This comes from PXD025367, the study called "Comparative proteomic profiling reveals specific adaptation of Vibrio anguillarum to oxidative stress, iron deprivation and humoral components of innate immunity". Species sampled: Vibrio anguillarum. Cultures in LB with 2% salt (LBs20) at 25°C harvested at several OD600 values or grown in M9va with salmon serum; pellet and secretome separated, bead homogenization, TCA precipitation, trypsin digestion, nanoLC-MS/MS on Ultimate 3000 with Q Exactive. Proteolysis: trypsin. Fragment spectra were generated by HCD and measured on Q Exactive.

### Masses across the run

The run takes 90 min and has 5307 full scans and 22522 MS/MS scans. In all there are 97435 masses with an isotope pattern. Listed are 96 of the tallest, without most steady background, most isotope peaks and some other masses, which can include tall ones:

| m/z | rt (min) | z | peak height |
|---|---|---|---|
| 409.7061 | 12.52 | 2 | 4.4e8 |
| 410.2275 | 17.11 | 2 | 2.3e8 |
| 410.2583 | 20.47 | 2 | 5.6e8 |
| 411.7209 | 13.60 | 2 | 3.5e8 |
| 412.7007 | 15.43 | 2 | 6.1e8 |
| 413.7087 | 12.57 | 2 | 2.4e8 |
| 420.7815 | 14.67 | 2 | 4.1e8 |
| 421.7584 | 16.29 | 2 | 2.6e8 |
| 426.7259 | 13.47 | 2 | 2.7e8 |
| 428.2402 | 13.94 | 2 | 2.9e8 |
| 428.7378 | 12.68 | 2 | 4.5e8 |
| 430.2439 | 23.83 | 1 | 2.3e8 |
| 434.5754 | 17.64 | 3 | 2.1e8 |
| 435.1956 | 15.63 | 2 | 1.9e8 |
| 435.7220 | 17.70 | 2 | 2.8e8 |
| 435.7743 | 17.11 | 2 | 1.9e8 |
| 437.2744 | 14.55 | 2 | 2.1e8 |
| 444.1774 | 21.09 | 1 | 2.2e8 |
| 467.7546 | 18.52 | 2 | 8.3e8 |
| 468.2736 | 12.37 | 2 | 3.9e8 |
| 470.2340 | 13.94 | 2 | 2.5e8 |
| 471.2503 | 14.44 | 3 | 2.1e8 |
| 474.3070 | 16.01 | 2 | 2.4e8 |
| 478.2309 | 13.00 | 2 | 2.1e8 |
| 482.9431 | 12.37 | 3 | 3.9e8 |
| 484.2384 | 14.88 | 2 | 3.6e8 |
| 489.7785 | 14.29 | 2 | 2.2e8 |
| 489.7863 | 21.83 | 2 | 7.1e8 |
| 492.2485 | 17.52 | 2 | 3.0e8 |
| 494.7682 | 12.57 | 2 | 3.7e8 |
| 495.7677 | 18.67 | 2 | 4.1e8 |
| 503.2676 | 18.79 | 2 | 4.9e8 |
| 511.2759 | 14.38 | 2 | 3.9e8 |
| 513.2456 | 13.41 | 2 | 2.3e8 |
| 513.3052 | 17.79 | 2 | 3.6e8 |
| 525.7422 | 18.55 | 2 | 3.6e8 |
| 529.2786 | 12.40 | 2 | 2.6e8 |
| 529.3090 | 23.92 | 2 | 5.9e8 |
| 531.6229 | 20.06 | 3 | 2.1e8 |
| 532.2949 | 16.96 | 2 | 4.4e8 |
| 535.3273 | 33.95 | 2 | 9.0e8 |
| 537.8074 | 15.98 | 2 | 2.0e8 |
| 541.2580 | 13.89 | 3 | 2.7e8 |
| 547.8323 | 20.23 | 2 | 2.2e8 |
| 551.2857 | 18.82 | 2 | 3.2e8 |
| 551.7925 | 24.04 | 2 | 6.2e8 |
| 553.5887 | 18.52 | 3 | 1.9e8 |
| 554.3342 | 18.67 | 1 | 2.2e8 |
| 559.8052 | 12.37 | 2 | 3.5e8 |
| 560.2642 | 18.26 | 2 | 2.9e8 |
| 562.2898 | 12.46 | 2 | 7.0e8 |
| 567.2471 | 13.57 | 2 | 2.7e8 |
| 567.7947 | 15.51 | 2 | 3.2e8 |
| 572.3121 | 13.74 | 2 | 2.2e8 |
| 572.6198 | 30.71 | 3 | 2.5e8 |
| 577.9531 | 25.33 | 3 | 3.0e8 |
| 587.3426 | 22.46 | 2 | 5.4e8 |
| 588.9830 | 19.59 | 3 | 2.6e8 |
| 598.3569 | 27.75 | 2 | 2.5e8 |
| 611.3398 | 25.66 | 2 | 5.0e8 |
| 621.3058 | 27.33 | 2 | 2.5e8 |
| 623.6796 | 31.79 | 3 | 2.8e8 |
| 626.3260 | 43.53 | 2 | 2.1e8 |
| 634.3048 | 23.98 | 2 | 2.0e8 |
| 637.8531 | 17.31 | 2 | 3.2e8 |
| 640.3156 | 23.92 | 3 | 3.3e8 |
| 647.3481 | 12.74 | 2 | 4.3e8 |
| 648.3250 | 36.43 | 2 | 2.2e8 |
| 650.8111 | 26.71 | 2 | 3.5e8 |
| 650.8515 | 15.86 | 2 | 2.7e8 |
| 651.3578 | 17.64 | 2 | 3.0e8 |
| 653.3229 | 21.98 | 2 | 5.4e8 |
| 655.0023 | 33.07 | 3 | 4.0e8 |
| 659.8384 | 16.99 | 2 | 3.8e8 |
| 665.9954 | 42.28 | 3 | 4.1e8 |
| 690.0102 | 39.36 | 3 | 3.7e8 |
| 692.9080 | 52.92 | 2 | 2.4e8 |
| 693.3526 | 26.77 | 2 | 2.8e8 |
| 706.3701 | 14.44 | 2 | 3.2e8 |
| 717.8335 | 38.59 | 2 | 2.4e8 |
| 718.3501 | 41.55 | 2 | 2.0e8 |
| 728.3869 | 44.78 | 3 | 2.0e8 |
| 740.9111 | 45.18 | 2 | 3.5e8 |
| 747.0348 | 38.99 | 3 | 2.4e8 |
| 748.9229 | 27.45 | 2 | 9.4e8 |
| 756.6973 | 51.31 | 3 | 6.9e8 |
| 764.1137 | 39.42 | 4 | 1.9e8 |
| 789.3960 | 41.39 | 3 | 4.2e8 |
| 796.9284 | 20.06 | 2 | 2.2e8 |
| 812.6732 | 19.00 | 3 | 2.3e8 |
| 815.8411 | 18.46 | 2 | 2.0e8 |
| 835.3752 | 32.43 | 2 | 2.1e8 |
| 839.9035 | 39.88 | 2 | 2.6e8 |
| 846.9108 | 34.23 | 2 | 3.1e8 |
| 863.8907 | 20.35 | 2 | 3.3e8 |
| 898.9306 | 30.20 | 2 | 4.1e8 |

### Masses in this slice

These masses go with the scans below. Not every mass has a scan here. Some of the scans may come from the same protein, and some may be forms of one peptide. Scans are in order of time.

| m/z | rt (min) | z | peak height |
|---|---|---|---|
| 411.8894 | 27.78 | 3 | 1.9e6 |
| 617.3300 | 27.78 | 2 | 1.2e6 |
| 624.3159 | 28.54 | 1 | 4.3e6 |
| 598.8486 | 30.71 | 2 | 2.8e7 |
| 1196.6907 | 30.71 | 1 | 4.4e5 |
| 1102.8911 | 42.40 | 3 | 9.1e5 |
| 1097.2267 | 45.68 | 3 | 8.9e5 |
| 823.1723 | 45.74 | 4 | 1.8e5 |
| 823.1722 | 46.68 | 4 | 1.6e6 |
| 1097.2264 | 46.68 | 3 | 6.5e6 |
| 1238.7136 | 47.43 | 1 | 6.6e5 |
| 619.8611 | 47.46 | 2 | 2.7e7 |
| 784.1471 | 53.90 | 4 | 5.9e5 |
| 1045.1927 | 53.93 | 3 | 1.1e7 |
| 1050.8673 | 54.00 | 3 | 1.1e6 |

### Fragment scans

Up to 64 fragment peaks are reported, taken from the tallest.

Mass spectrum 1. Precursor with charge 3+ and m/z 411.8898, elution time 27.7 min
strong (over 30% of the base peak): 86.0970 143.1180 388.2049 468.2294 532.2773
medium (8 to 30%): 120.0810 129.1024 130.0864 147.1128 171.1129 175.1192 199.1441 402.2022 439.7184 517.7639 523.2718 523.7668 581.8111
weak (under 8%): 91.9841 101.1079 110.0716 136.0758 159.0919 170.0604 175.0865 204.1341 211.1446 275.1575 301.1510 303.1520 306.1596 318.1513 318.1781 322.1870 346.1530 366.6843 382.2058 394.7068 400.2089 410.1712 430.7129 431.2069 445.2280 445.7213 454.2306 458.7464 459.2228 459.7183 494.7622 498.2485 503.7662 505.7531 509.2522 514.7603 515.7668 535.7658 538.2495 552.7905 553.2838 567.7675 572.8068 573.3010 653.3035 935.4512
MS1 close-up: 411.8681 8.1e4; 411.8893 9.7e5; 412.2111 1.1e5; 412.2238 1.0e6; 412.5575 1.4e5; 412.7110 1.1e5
Call: AVGVVIPELNGK, carrying a calcium ion in place of two protons (+37.947 Da) at an undetermined site
Probability: 90%
Protein: Glyceraldehyde-3-phosphate dehydrogenase (gapA, G9BXQ4)
Fragment ions: 147.11 y_1 +K | 204.13 y_2 +G | 318.18 y_3 +N | 454.23 y_8(2+) | 503.77 y_9(2+) +V | 532.28 y_10(2+) +G | 581.81 y_11(2+) +V | 171.11 b_2 +AV | 129.10 y_1-H2O | 130.09 y_1-NH3 | 301.15 y_3-NH3 | 445.23 y_8-H2O(2+) | 445.72 y_8-NH3(2+) | 494.76 y_9-H2O(2+) | 523.27 y_10-H2O(2+) | 523.77 y_10-NH3(2+) | 572.81 y_11-H2O(2+) | 573.30 y_11-NH3(2+) | 143.12 a_2 | 199.14 VV internal | 211.14 IP internal | 86.10 immonium L/I | 101.11 immonium K

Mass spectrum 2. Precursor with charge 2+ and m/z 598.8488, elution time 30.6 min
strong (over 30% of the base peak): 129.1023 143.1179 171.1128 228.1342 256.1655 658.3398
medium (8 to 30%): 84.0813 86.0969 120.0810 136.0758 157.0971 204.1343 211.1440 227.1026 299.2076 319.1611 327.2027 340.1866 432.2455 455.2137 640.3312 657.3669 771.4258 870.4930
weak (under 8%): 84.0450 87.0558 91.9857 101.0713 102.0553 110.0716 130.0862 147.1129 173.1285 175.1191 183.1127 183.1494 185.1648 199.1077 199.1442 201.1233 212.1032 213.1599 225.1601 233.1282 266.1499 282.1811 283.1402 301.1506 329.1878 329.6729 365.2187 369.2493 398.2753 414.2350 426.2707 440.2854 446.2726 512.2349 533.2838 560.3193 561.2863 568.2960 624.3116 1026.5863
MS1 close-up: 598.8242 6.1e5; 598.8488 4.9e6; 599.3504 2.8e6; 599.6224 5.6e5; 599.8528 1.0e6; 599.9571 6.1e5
Against scan 1, this peptide measures about 36.96 Da lighter. The peaks in common include scan 1's b_2, y_1 and y_2.
Call: AVGVVIPELN[Deamidated]GK
Probability: 99%
Protein: Glyceraldehyde-3-phosphate dehydrogenase (gapA, G9BXQ4)
Fragment ions: 147.11 y_1 +K | 204.13 y_2 +G | 319.16 y_3 +N[Deamidated] | 432.25 y_4 +L | 561.29 y_5 +E | 658.34 y_6 +P | 329.67 y_6(2+) | 771.43 y_7 +I | 870.49 y_8 +V | 1026.59 y_10 +GV | 171.11 b_2 +AV | 228.13 b_3 +G | 327.20 b_4 +V | 426.27 b_5 +V | 129.10 y_1-H2O | 130.09 y_1-NH3 | 301.15 y_3-H2O | 414.24 y_4-H2O | 640.33 y_6-H2O | 143.12 a_2 | 299.21 a_4 | 398.28 a_5 | 157.10 VG internal | 183.15 IP-CO internal | 185.16 VI-CO internal | 199.11 PE-CO internal | 199.14 VV internal | 211.14 IP internal | 213.16 VI internal | 227.10 PE internal | 256.17 VGV internal | 340.19 IPE internal | 369.25 GVVI internal | 455.21 PELN[Deamidated] internal | 512.23 PELN[Deamidated]G internal | 84.05 immonium E-H2O | 84.08 immonium K-NH3 | 86.10 immonium L/I | 102.06 immonium E

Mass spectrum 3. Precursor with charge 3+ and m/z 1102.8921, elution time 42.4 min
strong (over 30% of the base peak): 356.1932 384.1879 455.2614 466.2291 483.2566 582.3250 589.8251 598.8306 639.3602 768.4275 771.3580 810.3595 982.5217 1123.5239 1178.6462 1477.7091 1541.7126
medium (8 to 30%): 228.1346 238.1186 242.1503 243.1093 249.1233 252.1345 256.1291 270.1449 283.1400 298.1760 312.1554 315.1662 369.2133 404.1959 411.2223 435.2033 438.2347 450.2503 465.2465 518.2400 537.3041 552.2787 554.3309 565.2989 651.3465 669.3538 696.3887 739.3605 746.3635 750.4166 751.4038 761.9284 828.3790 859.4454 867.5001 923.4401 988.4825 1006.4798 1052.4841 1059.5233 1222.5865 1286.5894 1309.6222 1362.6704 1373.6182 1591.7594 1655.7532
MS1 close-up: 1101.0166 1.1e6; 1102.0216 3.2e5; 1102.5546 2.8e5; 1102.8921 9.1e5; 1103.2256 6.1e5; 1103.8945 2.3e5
Call: VPTANVSVVDLTVNLQNPASYAEIC[Carbamidomethyl]AEM[Oxidation]KR as its M+1 isotope
Probability: 95%
Next best: PVTANVSVVDLTVNLQNPASYAEIC[Carbamidomethyl]AEM[Oxidation]KR as its M+1 isotope (prob. 5%)
Two adjacent residues could be the other way round.
Protein: Glyceraldehyde-3-phosphate dehydrogenase (gapA, G9BXQ4)
Fragment ions, assuming the first: 450.25 y_3 +M[Oxidation]KR | 810.36 y_6 +C[Carbamidomethyl]AE | 923.44 y_7 +I | 1052.48 y_8 +E | 1123.52 y_9 +A | 1286.59 y_10 +Y | 1373.62 y_11 +S | 1541.71 y_13 +PA | 771.36 y_13(2+) | 1655.75 y_14 +N | 828.38 y_14(2+) | 1362.67 y_24(2+) | 298.18 b_3 +VPT | 369.21 b_4 +A | 483.26 b_5 +N | 582.33 b_6 +V | 669.35 b_7 +S | 768.43 b_8 +V | 867.50 b_9 +V | 982.52 b_10 +D | 746.36 y_6-CH4SO | 859.45 y_7-CH4SO | 988.48 y_8-CH4SO | 1059.52 y_9-CH4SO | 1222.59 y_10-CH4SO | 1309.62 y_11-CH4SO | 1477.71 y_13-CH4SO | 739.36 y_13-CH4SO(2+) | 1591.76 y_14-CH4SO | 465.25 b_5-H2O | 466.23 b_5-NH3 | 565.30 b_6-NH3 | 651.35 b_7-H2O | 750.42 b_8-H2O | 751.40 b_8-NH3 | 1178.65 b_12-H2O | 455.26 a_5 | 554.33 a_6 | 228.13 NL internal | 238.12 PAS-H2O internal | 242.15 LQ internal | 243.11 QN internal | 252.13 PTA-H2O internal | 256.13 PAS internal | 270.14 PTA internal | 283.14 NPA internal | 315.17 TVN internal | 356.19 NLQ internal | 384.19 PTAN internal

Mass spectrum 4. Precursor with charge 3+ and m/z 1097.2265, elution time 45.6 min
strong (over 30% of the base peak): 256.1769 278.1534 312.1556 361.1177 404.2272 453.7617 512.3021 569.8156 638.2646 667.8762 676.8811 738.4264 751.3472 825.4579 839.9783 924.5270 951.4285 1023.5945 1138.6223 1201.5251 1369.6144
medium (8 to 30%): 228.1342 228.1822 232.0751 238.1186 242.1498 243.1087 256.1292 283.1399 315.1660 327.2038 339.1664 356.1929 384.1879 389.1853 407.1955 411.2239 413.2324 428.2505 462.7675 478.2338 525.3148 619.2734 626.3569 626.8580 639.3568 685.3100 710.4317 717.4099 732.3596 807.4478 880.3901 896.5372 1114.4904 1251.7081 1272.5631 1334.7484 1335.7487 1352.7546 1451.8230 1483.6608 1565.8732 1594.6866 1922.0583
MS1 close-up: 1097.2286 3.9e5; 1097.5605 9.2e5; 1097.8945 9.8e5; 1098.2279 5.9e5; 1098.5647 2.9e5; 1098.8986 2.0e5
Call: RVPTANVSVVDLTVNLQNPASYAEIC[Carbamidomethyl]AEMK
Probability: 99%
Protein: Glyceraldehyde-3-phosphate dehydrogenase (gapA, G9BXQ4)
Fragment ions: 278.15 y_2 +MK | 407.20 y_3 +E | 478.23 y_4 +A | 638.26 y_5 +C[Carbamidomethyl] | 751.35 y_6 +I | 880.39 y_7 +E | 951.43 y_8 +A | 1114.49 y_9 +Y | 1201.53 y_10 +S | 1272.56 y_11 +A | 1369.61 y_12 +P | 685.31 y_12(2+) | 1483.66 y_13 +N | 256.18 b_2 +RV | 525.31 b_5 +PTA | 639.36 b_6 +N | 738.43 b_7 +V | 825.46 b_8 +S | 413.23 b_8(2+) | 924.53 b_9 +V | 462.77 b_9(2+) | 1023.59 b_10 +V | 512.30 b_10(2+) | 1138.62 b_11 +D | 569.82 b_11(2+) | 1251.71 b_12 +L | 626.36 b_12(2+) | 1352.75 b_13 +T | 676.88 b_13(2+) | 1451.82 b_14 +V | 1565.87 b_15 +N | 839.98 b_16(2+) +L | 389.19 y_3-H2O | 1594.69 y_14-NH3 | 807.45 b_8-H2O | 404.23 b_8-H2O(2+) | 453.76 b_9-H2O(2+) | 1334.75 b_13-H2O | 667.88 b_13-H2O(2+) | 717.41 b_14-H2O(2+) | 228.18 a_2 | 710.43 a_7 | 896.54 a_9 | 228.13 NL internal | 232.08 C[Carbamidomethyl]A internal | 238.12 PAS-H2O internal | 242.15 LQ internal | 243.11 QN internal | 256.13 PAS internal | 283.14 NPA internal | 315.17 TVN internal | 327.20 VNL internal | 356.19 NLQ internal | 361.12 C[Carbamidomethyl]AE internal | 384.19 PTAN internal | 428.25 LTVN internal | 619.27 PASYAE internal | 626.86 b_12(2+)+i | 1335.75 b_13-H2O+i

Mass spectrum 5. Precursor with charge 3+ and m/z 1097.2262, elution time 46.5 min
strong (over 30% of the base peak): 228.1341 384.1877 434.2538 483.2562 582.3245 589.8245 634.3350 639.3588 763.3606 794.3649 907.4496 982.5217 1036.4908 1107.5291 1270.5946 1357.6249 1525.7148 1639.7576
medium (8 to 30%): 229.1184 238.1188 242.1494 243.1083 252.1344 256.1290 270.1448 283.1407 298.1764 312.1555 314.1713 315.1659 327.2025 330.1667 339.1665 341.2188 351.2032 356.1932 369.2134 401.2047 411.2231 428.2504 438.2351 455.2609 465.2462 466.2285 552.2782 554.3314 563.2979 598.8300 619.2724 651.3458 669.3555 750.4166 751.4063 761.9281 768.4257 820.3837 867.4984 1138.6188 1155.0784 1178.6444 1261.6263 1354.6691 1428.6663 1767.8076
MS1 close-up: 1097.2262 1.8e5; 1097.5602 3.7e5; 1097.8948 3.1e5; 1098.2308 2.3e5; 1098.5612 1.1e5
Call: VPTANVSVVDLTVNLQNPASYAEIC[Carbamidomethyl]AEMKR
Probability: 98%
Protein: Glyceraldehyde-3-phosphate dehydrogenase (gapA, G9BXQ4)
Fragment ions: 434.25 y_3 +MKR | 563.30 y_4 +E | 634.34 y_5 +A | 794.36 y_6 +C[Carbamidomethyl] | 907.45 y_7 +I | 1036.49 y_8 +E | 1107.53 y_9 +A | 1270.59 y_10 +Y | 1357.62 y_11 +S | 1428.67 y_12 +A | 1525.71 y_13 +P | 763.36 y_13(2+) | 1639.76 y_14 +N | 820.38 y_14(2+) | 1767.81 y_15 +Q | 1261.63 y_22(2+) | 1354.67 y_24(2+) +SV | 298.18 b_3 +VPT | 369.21 b_4 +A | 483.26 b_5 +N | 582.32 b_6 +V | 669.36 b_7 +S | 768.43 b_8 +V | 867.50 b_9 +V | 982.52 b_10 +D | 351.20 b_4-H2O | 465.25 b_5-H2O | 466.23 b_5-NH3 | 651.35 b_7-H2O | 750.42 b_8-H2O | 751.41 b_8-NH3 | 1178.64 b_12-H2O | 341.22 a_4 | 455.26 a_5 | 554.33 a_6 | 228.13 NL internal | 229.12 DL internal | 238.12 PAS-H2O internal | 242.15 LQ internal | 243.11 QN internal | 252.13 PTA-H2O internal | 256.13 PAS internal | 270.14 PTA internal | 283.14 NPA internal | 312.16 DLT-H2O internal | 314.17 VVD internal | 315.17 TVN internal | 327.20 VNL internal | 330.17 DLT internal | 356.19 NLQ internal | 384.19 PTAN internal | 401.20 SVVD internal | 428.25 LTVN internal | 619.27 PASYAE internal

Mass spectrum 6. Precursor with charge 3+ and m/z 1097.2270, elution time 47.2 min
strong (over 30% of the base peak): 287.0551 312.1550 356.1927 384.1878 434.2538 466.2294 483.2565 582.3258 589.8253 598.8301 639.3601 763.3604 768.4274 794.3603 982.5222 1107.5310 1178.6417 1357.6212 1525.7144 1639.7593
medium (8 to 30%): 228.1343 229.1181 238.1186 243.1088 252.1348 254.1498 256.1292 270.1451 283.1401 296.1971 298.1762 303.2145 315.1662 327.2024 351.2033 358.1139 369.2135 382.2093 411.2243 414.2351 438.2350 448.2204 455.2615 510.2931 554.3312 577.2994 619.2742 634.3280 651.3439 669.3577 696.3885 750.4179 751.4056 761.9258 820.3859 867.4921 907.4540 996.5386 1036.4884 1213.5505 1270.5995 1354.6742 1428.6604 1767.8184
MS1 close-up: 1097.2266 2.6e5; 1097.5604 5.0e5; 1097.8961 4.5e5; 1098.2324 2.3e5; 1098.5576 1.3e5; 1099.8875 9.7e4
The same precursor as scan 5. The peaks in common include scan 5's y_11, y_12, y_13, y_13(2+), y_14, y_14(2+), y_15 and y_24(2+).
Call: VPTANVSVVDLTVNLQNPASYAEIC[Carbamidomethyl]AEMKR
Probability: 90%
Next best: PVTANVSVVDLTVNLQNPASYAEIC[Carbamidomethyl]AEMKR (prob. 5%)
Two adjacent residues could be the other way round.
Protein: Glyceraldehyde-3-phosphate dehydrogenase (gapA, G9BXQ4)
Fragment ions, assuming the first: 303.21 y_2 +KR | 434.25 y_3 +M | 794.36 y_6 +C[Carbamidomethyl]AE | 907.45 y_7 +I | 1036.49 y_8 +E | 1107.53 y_9 +A | 1270.60 y_10 +Y | 1357.62 y_11 +S | 1428.66 y_12 +A | 1525.71 y_13 +P | 763.36 y_13(2+) | 1639.76 y_14 +N | 820.39 y_14(2+) | 1767.82 y_15 +Q | 1354.67 y_24(2+) | 298.18 b_3 +VPT | 369.21 b_4 +A | 483.26 b_5 +N | 582.33 b_6 +V | 669.36 b_7 +S | 768.43 b_8 +V | 867.49 b_9 +V | 982.52 b_10 +D | 351.20 b_4-H2O | 466.23 b_5-NH3 | 651.34 b_7-H2O | 750.42 b_8-H2O | 751.41 b_8-NH3 | 1178.64 b_12-H2O | 455.26 a_5 | 554.33 a_6 | 228.13 NL internal | 229.12 DL internal | 238.12 PAS-H2O internal | 243.11 QN internal | 252.13 PTA-H2O internal | 256.13 PAS internal | 270.15 PTA internal | 283.14 NPA internal | 315.17 TVN internal | 327.20 VNL internal | 356.19 NLQ internal | 384.19 PTAN internal | 619.27 PASYAE internal

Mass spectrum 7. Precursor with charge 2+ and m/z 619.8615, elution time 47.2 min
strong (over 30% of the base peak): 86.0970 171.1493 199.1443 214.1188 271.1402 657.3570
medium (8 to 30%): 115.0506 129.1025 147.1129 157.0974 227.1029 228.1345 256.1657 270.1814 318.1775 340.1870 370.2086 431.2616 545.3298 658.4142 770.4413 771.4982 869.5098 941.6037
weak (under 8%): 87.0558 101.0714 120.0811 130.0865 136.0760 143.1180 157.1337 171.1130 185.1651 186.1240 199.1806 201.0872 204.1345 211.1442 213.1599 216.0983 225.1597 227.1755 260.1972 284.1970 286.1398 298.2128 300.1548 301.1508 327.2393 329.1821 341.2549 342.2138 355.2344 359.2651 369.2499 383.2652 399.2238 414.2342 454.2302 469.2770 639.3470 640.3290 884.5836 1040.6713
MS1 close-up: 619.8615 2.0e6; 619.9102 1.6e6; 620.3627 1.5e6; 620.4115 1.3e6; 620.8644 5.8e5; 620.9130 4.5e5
Relative to scan 1, the neutral mass is about 5.06 Da heavier. The peaks in common include scan 1's y_1, y_2 and y_3.
Call: [Carbamyl]-AVGVVIPELNGK
Probability: 90%
Protein: Glyceraldehyde-3-phosphate dehydrogenase (gapA, G9BXQ4)
Fragment ions: 147.11 y_1 +K | 204.13 y_2 +G | 318.18 y_3 +N | 431.26 y_4 +L | 657.36 y_6 +PE | 329.18 y_6(2+) | 770.44 y_7 +I | 869.51 y_8 +V | 115.05 b_1 +[Carbamyl]-A | 214.12 b_2 +V | 271.14 b_3 +G | 370.21 b_4 +V | 469.28 b_5 +V | 129.10 y_1-H2O | 130.09 y_1-NH3 | 301.15 y_3-NH3 | 414.23 y_4-NH3 | 639.35 y_6-H2O | 640.33 y_6-NH3 | 87.06 a_1 | 186.12 a_2 | 342.21 a_4 | 157.10 VG internal | 171.15 VV-CO internal | 185.17 VI-CO internal | 199.14 VV internal | 211.14 IP internal | 213.16 VI internal | 227.10 PE internal | 228.13 LN internal | 256.17 VGV internal | 340.19 IPE internal | 355.23 VGVV internal | 369.25 GVVI internal | 454.23 PELN internal | 86.10 immonium L/I

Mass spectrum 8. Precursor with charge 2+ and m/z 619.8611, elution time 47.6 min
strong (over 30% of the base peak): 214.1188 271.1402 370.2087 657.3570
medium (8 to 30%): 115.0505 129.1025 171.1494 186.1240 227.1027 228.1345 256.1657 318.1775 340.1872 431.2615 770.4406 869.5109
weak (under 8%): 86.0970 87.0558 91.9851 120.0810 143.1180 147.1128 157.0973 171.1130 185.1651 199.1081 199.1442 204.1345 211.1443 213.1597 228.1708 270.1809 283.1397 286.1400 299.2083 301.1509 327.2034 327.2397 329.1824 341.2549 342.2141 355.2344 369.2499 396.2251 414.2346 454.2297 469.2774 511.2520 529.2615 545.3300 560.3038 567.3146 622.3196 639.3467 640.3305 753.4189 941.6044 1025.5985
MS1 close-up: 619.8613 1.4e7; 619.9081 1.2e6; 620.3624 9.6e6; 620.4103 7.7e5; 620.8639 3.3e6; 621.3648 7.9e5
Same precursor as scan 7 and at about the same time. Shared peaks include scan 7's y_1, y_2, y_3, y_4, y_6, y_6(2+), y_7 and y_8.
Call: [Carbamyl]-AVGVVIPELNGK
Probability: 90%
Protein: Glyceraldehyde-3-phosphate dehydrogenase (gapA, G9BXQ4)
Fragment ions: 147.11 y_1 +K | 204.13 y_2 +G | 318.18 y_3 +N | 431.26 y_4 +L | 560.30 y_5 +E | 657.36 y_6 +P | 329.18 y_6(2+) | 770.44 y_7 +I | 869.51 y_8 +V | 1025.60 y_10 +GV | 115.05 b_1 +[Carbamyl]-A | 214.12 b_2 +V | 271.14 b_3 +G | 370.21 b_4 +V | 469.28 b_5 +V | 129.10 y_1-H2O | 301.15 y_3-NH3 | 414.23 y_4-NH3 | 639.35 y_6-H2O | 640.33 y_6-NH3 | 753.42 y_7-NH3 | 87.06 a_1 | 186.12 a_2 | 342.21 a_4 | 157.10 VG internal | 171.15 VV-CO internal | 185.17 VI-CO internal | 199.11 PE-CO internal | 199.14 VV internal | 211.14 IP internal | 213.16 VI internal | 227.10 PE internal | 228.13 LN internal | 256.17 VGV internal | 340.19 IPE internal | 355.23 VGVV internal | 369.25 GVVI internal | 454.23 PELN internal | 511.25 PELNG internal | 86.10 immonium L/I

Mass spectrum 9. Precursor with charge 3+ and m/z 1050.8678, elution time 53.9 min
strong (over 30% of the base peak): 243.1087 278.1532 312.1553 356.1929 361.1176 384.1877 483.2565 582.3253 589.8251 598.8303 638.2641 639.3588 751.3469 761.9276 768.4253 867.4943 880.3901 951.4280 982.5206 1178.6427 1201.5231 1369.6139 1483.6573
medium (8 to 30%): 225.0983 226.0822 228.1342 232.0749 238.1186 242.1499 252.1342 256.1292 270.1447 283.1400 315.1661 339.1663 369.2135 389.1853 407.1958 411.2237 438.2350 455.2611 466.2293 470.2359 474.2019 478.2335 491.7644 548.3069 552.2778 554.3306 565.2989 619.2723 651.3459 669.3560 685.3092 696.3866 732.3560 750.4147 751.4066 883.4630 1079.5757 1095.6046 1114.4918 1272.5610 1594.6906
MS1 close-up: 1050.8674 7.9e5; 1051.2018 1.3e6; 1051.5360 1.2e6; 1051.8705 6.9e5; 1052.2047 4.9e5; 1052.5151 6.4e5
Call: VPTANVSVVDLTVNLQNP[Oxidation]ASYAEIC[Carbamidomethyl]AEMK as its M+1 isotope
Probability: 90%
Protein: Glyceraldehyde-3-phosphate dehydrogenase (gapA, G9BXQ4)
Fragment ions: 278.15 y_2 +MK | 407.20 y_3 +E | 478.23 y_4 +A | 638.26 y_5 +C[Carbamidomethyl] | 751.35 y_6 +I | 880.39 y_7 +E | 951.43 y_8 +A | 1114.49 y_9 +Y | 1201.52 y_10 +S | 1272.56 y_11 +A | 369.21 b_4 | 483.26 b_5 +N | 582.33 b_6 +V | 669.36 b_7 +S | 768.43 b_8 +V | 867.49 b_9 +V | 982.52 b_10 +D | 1095.60 b_11 +L | 389.19 y_3-H2O | 466.23 b_5-NH3 | 565.30 b_6-NH3 | 651.35 b_7-H2O | 750.41 b_8-H2O | 1178.64 b_12-H2O | 455.26 a_5 | 554.33 a_6 | 228.13 NL internal | 232.07 C[Carbamidomethyl]A internal | 242.15 LQ internal | 243.11 QN internal | 252.13 PTA-H2O internal | 270.14 PTA internal | 315.17 TVN internal | 356.19 NLQ internal | 361.12 C[Carbamidomethyl]AE internal | 384.19 PTAN internal | 470.24 NLQN internal | 474.20 AEIC[Carbamidomethyl] internal

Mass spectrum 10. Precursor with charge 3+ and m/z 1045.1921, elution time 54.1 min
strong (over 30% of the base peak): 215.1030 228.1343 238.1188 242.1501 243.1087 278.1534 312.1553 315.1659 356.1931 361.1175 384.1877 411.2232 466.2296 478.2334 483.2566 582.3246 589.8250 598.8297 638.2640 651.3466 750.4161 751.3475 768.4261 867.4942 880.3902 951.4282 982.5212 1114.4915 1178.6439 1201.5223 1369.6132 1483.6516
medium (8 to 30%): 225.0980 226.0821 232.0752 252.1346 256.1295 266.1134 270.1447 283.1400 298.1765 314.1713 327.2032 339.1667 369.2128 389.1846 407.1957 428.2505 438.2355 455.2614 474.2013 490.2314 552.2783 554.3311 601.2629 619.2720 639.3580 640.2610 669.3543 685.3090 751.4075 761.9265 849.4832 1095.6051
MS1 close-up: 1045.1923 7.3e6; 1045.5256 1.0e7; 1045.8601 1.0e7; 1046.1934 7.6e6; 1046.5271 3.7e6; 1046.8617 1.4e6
Relative to scan 5, this peptide measures about 156.10 Da lighter. Shared peaks include scan 5's b_3, b_4, b_5, b_6, b_7, b_8, b_9 and b_10. Shifted by that mass: scan 5's y_3 to 278.15 (y_2 here), y_4 to 407.20 (y_3 here), y_5 to 478.23 (y_4 here), y_6 to 638.26 (y_5 here), y_7 to 751.35 (y_6 here).
Call: VPTANVSVVDLTVNLQNPASYAEIC[Carbamidomethyl]AEMK
Probability: 99%
Protein: Glyceraldehyde-3-phosphate dehydrogenase (gapA, G9BXQ4)
Fragment ions: 278.15 y_2 +MK | 407.20 y_3 +E | 478.23 y_4 +A | 638.26 y_5 +C[Carbamidomethyl] | 751.35 y_6 +I | 880.39 y_7 +E | 951.43 y_8 +A | 1114.49 y_9 +Y | 1201.52 y_10 +S | 601.26 y_10(2+) | 1369.61 y_12 +PA | 685.31 y_12(2+) | 1483.65 y_13 +N | 298.18 b_3 +VPT | 369.21 b_4 +A | 483.26 b_5 +N | 582.32 b_6 +V | 669.35 b_7 +S | 768.43 b_8 +V | 867.49 b_9 +V | 982.52 b_10 +D | 1095.61 b_11 +L | 389.18 y_3-H2O | 466.23 b_5-NH3 | 651.35 b_7-H2O | 750.42 b_8-H2O | 849.48 b_9-H2O | 1178.64 b_12-H2O | 455.26 a_5 | 554.33 a_6 | 215.10 VD internal | 228.13 NL internal | 232.08 C[Carbamidomethyl]A internal | 238.12 PAS-H2O internal | 242.15 LQ internal | 243.11 QN internal | 252.13 PTA-H2O internal | 256.13 PAS internal | 270.14 PTA internal | 283.14 NPA internal | 314.17 VVD internal | 315.17 TVN internal | 327.20 VNL internal | 356.19 NLQ internal | 361.12 C[Carbamidomethyl]AE internal | 384.19 PTAN internal | 428.25 LTVN internal | 474.20 AEIC[Carbamidomethyl] internal | 490.23 PASYA internal | 619.27 PASYAE internal

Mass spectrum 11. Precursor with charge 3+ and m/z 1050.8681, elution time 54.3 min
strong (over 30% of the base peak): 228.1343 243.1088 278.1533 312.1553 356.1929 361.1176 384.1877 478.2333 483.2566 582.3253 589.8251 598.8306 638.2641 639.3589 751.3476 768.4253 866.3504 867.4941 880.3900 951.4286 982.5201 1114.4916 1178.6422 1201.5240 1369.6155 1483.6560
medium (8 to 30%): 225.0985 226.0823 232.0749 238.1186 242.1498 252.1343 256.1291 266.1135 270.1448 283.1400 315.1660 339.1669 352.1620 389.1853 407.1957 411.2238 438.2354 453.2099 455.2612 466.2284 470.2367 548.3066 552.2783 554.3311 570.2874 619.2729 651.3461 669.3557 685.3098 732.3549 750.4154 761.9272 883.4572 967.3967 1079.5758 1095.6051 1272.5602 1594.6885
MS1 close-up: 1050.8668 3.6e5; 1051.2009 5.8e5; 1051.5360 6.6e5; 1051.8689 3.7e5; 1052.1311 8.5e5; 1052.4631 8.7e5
Call: VPTANVSVVDLTVNLQNP[Oxidation]ASYAEIC[Carbamidomethyl]AEMK as its M+1 isotope
Probability: 90%
Protein: Glyceraldehyde-3-phosphate dehydrogenase (gapA, G9BXQ4)
Fragment ions: 278.15 y_2 +MK | 407.20 y_3 +E | 478.23 y_4 +A | 638.26 y_5 +C[Carbamidomethyl] | 751.35 y_6 +I | 880.39 y_7 +E | 951.43 y_8 +A | 1114.49 y_9 +Y | 1201.52 y_10 +S | 1272.56 y_11 +A | 483.26 b_5 | 582.33 b_6 +V | 669.36 b_7 +S | 768.43 b_8 +V | 867.49 b_9 +V | 982.52 b_10 +D | 1095.61 b_11 +L | 389.19 y_3-H2O | 466.23 b_5-NH3 | 651.35 b_7-H2O | 750.42 b_8-H2O | 1178.64 b_12-H2O | 455.26 a_5 | 554.33 a_6 | 228.13 NL internal | 232.07 C[Carbamidomethyl]A internal | 242.15 LQ internal | 243.11 QN internal | 252.13 PTA-H2O internal | 270.14 PTA internal | 315.17 TVN internal | 356.19 NLQ internal | 361.12 C[Carbamidomethyl]AE internal | 384.19 PTAN internal | 470.24 NLQN internal | 570.29 PTANVS internal

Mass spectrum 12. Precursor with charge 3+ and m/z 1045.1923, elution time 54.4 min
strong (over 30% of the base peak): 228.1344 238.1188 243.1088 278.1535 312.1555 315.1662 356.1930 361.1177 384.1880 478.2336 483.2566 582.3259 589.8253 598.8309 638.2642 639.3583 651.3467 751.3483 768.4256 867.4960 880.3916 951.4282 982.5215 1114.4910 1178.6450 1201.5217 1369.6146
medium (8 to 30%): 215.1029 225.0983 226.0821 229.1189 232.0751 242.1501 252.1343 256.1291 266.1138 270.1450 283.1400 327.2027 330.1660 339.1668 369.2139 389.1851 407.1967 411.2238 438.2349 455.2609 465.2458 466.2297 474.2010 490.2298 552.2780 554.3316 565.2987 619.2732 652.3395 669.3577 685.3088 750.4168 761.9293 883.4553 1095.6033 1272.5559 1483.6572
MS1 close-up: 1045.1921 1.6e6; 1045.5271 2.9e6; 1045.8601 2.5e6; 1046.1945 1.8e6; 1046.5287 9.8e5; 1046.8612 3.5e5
The same precursor as scan 10 and at about the same time. The peaks in common include that scan's y_6, y_7, y_8, y_9, y_10, y_12, y_12(2+) and y_13.
Call: VPTANVSVVDLTVNLQNPASYAEIC[Carbamidomethyl]AEMK
Probability: 99%
Protein: Glyceraldehyde-3-phosphate dehydrogenase (gapA, G9BXQ4)
Fragment ions: 278.15 y_2 +MK | 407.20 y_3 +E | 478.23 y_4 +A | 638.26 y_5 +C[Carbamidomethyl] | 751.35 y_6 +I | 880.39 y_7 +E | 951.43 y_8 +A | 1114.49 y_9 +Y | 1201.52 y_10 +S | 1272.56 y_11 +A | 1369.61 y_12 +P | 685.31 y_12(2+) | 1483.66 y_13 +N | 369.21 b_4 | 483.26 b_5 +N | 582.33 b_6 +V | 669.36 b_7 +S | 768.43 b_8 +V | 867.50 b_9 +V | 982.52 b_10 +D | 1095.60 b_11 +L | 389.19 y_3-H2O | 465.25 b_5-H2O | 466.23 b_5-NH3 | 565.30 b_6-NH3 | 651.35 b_7-H2O | 750.42 b_8-H2O | 1178.65 b_12-H2O | 455.26 a_5 | 554.33 a_6 | 215.10 VD internal | 228.13 NL internal | 229.12 DL internal | 232.08 C[Carbamidomethyl]A internal | 238.12 PAS-H2O internal | 242.15 LQ internal | 243.11 QN internal | 252.13 PTA-H2O internal | 256.13 PAS internal | 270.15 PTA internal | 283.14 NPA internal | 312.16 DLT-H2O internal | 315.17 TVN internal | 327.20 VNL internal | 330.17 DLT internal | 356.19 NLQ internal | 361.12 C[Carbamidomethyl]AE internal | 384.19 PTAN internal | 474.20 AEIC[Carbamidomethyl] internal | 490.23 PASYA internal | 619.27 PASYAE internal

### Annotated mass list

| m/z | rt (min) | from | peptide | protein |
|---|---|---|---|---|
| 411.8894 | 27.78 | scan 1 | AVGVVIPELNGK and a calcium ion in place of two protons (+37.947 Da), position not fixed by the fragments | gapA |
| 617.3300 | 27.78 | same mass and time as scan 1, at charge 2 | AVGVVIPELNGK with a calcium ion in place of two protons (+37.947 Da) (unlocalised) | gapA |
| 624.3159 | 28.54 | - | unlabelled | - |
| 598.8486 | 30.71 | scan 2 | AVGVVIPELN[Deamidated]GK | gapA |
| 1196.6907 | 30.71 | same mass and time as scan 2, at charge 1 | AVGVVIPELN[Deamidated]GK | gapA |
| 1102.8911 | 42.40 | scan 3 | VPTANVSVVDLTVNLQNPASYAEIC[Carbamidomethyl]AEM[Oxidation]KR as its M+1 isotope | gapA |
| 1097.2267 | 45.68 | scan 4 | RVPTANVSVVDLTVNLQNPASYAEIC[Carbamidomethyl]AEMK | gapA |
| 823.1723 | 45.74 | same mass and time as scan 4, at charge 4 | RVPTANVSVVDLTVNLQNPASYAEIC[Carbamidomethyl]AEMK | gapA |
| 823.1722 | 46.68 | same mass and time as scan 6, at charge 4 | VPTANVSVVDLTVNLQNPASYAEIC[Carbamidomethyl]AEMKR | gapA |
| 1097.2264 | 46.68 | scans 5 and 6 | VPTANVSVVDLTVNLQNPASYAEIC[Carbamidomethyl]AEMKR | gapA |
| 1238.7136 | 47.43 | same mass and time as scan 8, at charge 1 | [Carbamyl]-AVGVVIPELNGK | gapA |
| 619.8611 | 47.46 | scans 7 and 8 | [Carbamyl]-AVGVVIPELNGK | gapA |
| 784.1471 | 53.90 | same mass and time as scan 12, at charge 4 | VPTANVSVVDLTVNLQNPASYAEIC[Carbamidomethyl]AEMK | gapA |
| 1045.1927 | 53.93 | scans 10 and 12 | VPTANVSVVDLTVNLQNPASYAEIC[Carbamidomethyl]AEMK | gapA |
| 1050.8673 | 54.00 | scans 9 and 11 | VPTANVSVVDLTVNLQNP[Oxidation]ASYAEIC[Carbamidomethyl]AEMK as its M+1 isotope | gapA |

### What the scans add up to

- Scans 1, 2, 3, 4, 5, 6, 7, 8, 9, 10, 11 and 12: 4 peptides of Glyceraldehyde-3-phosphate dehydrogenase (gapA, G9BXQ4). These scans cover residues 214-225 and 232-262 of its 331 residues.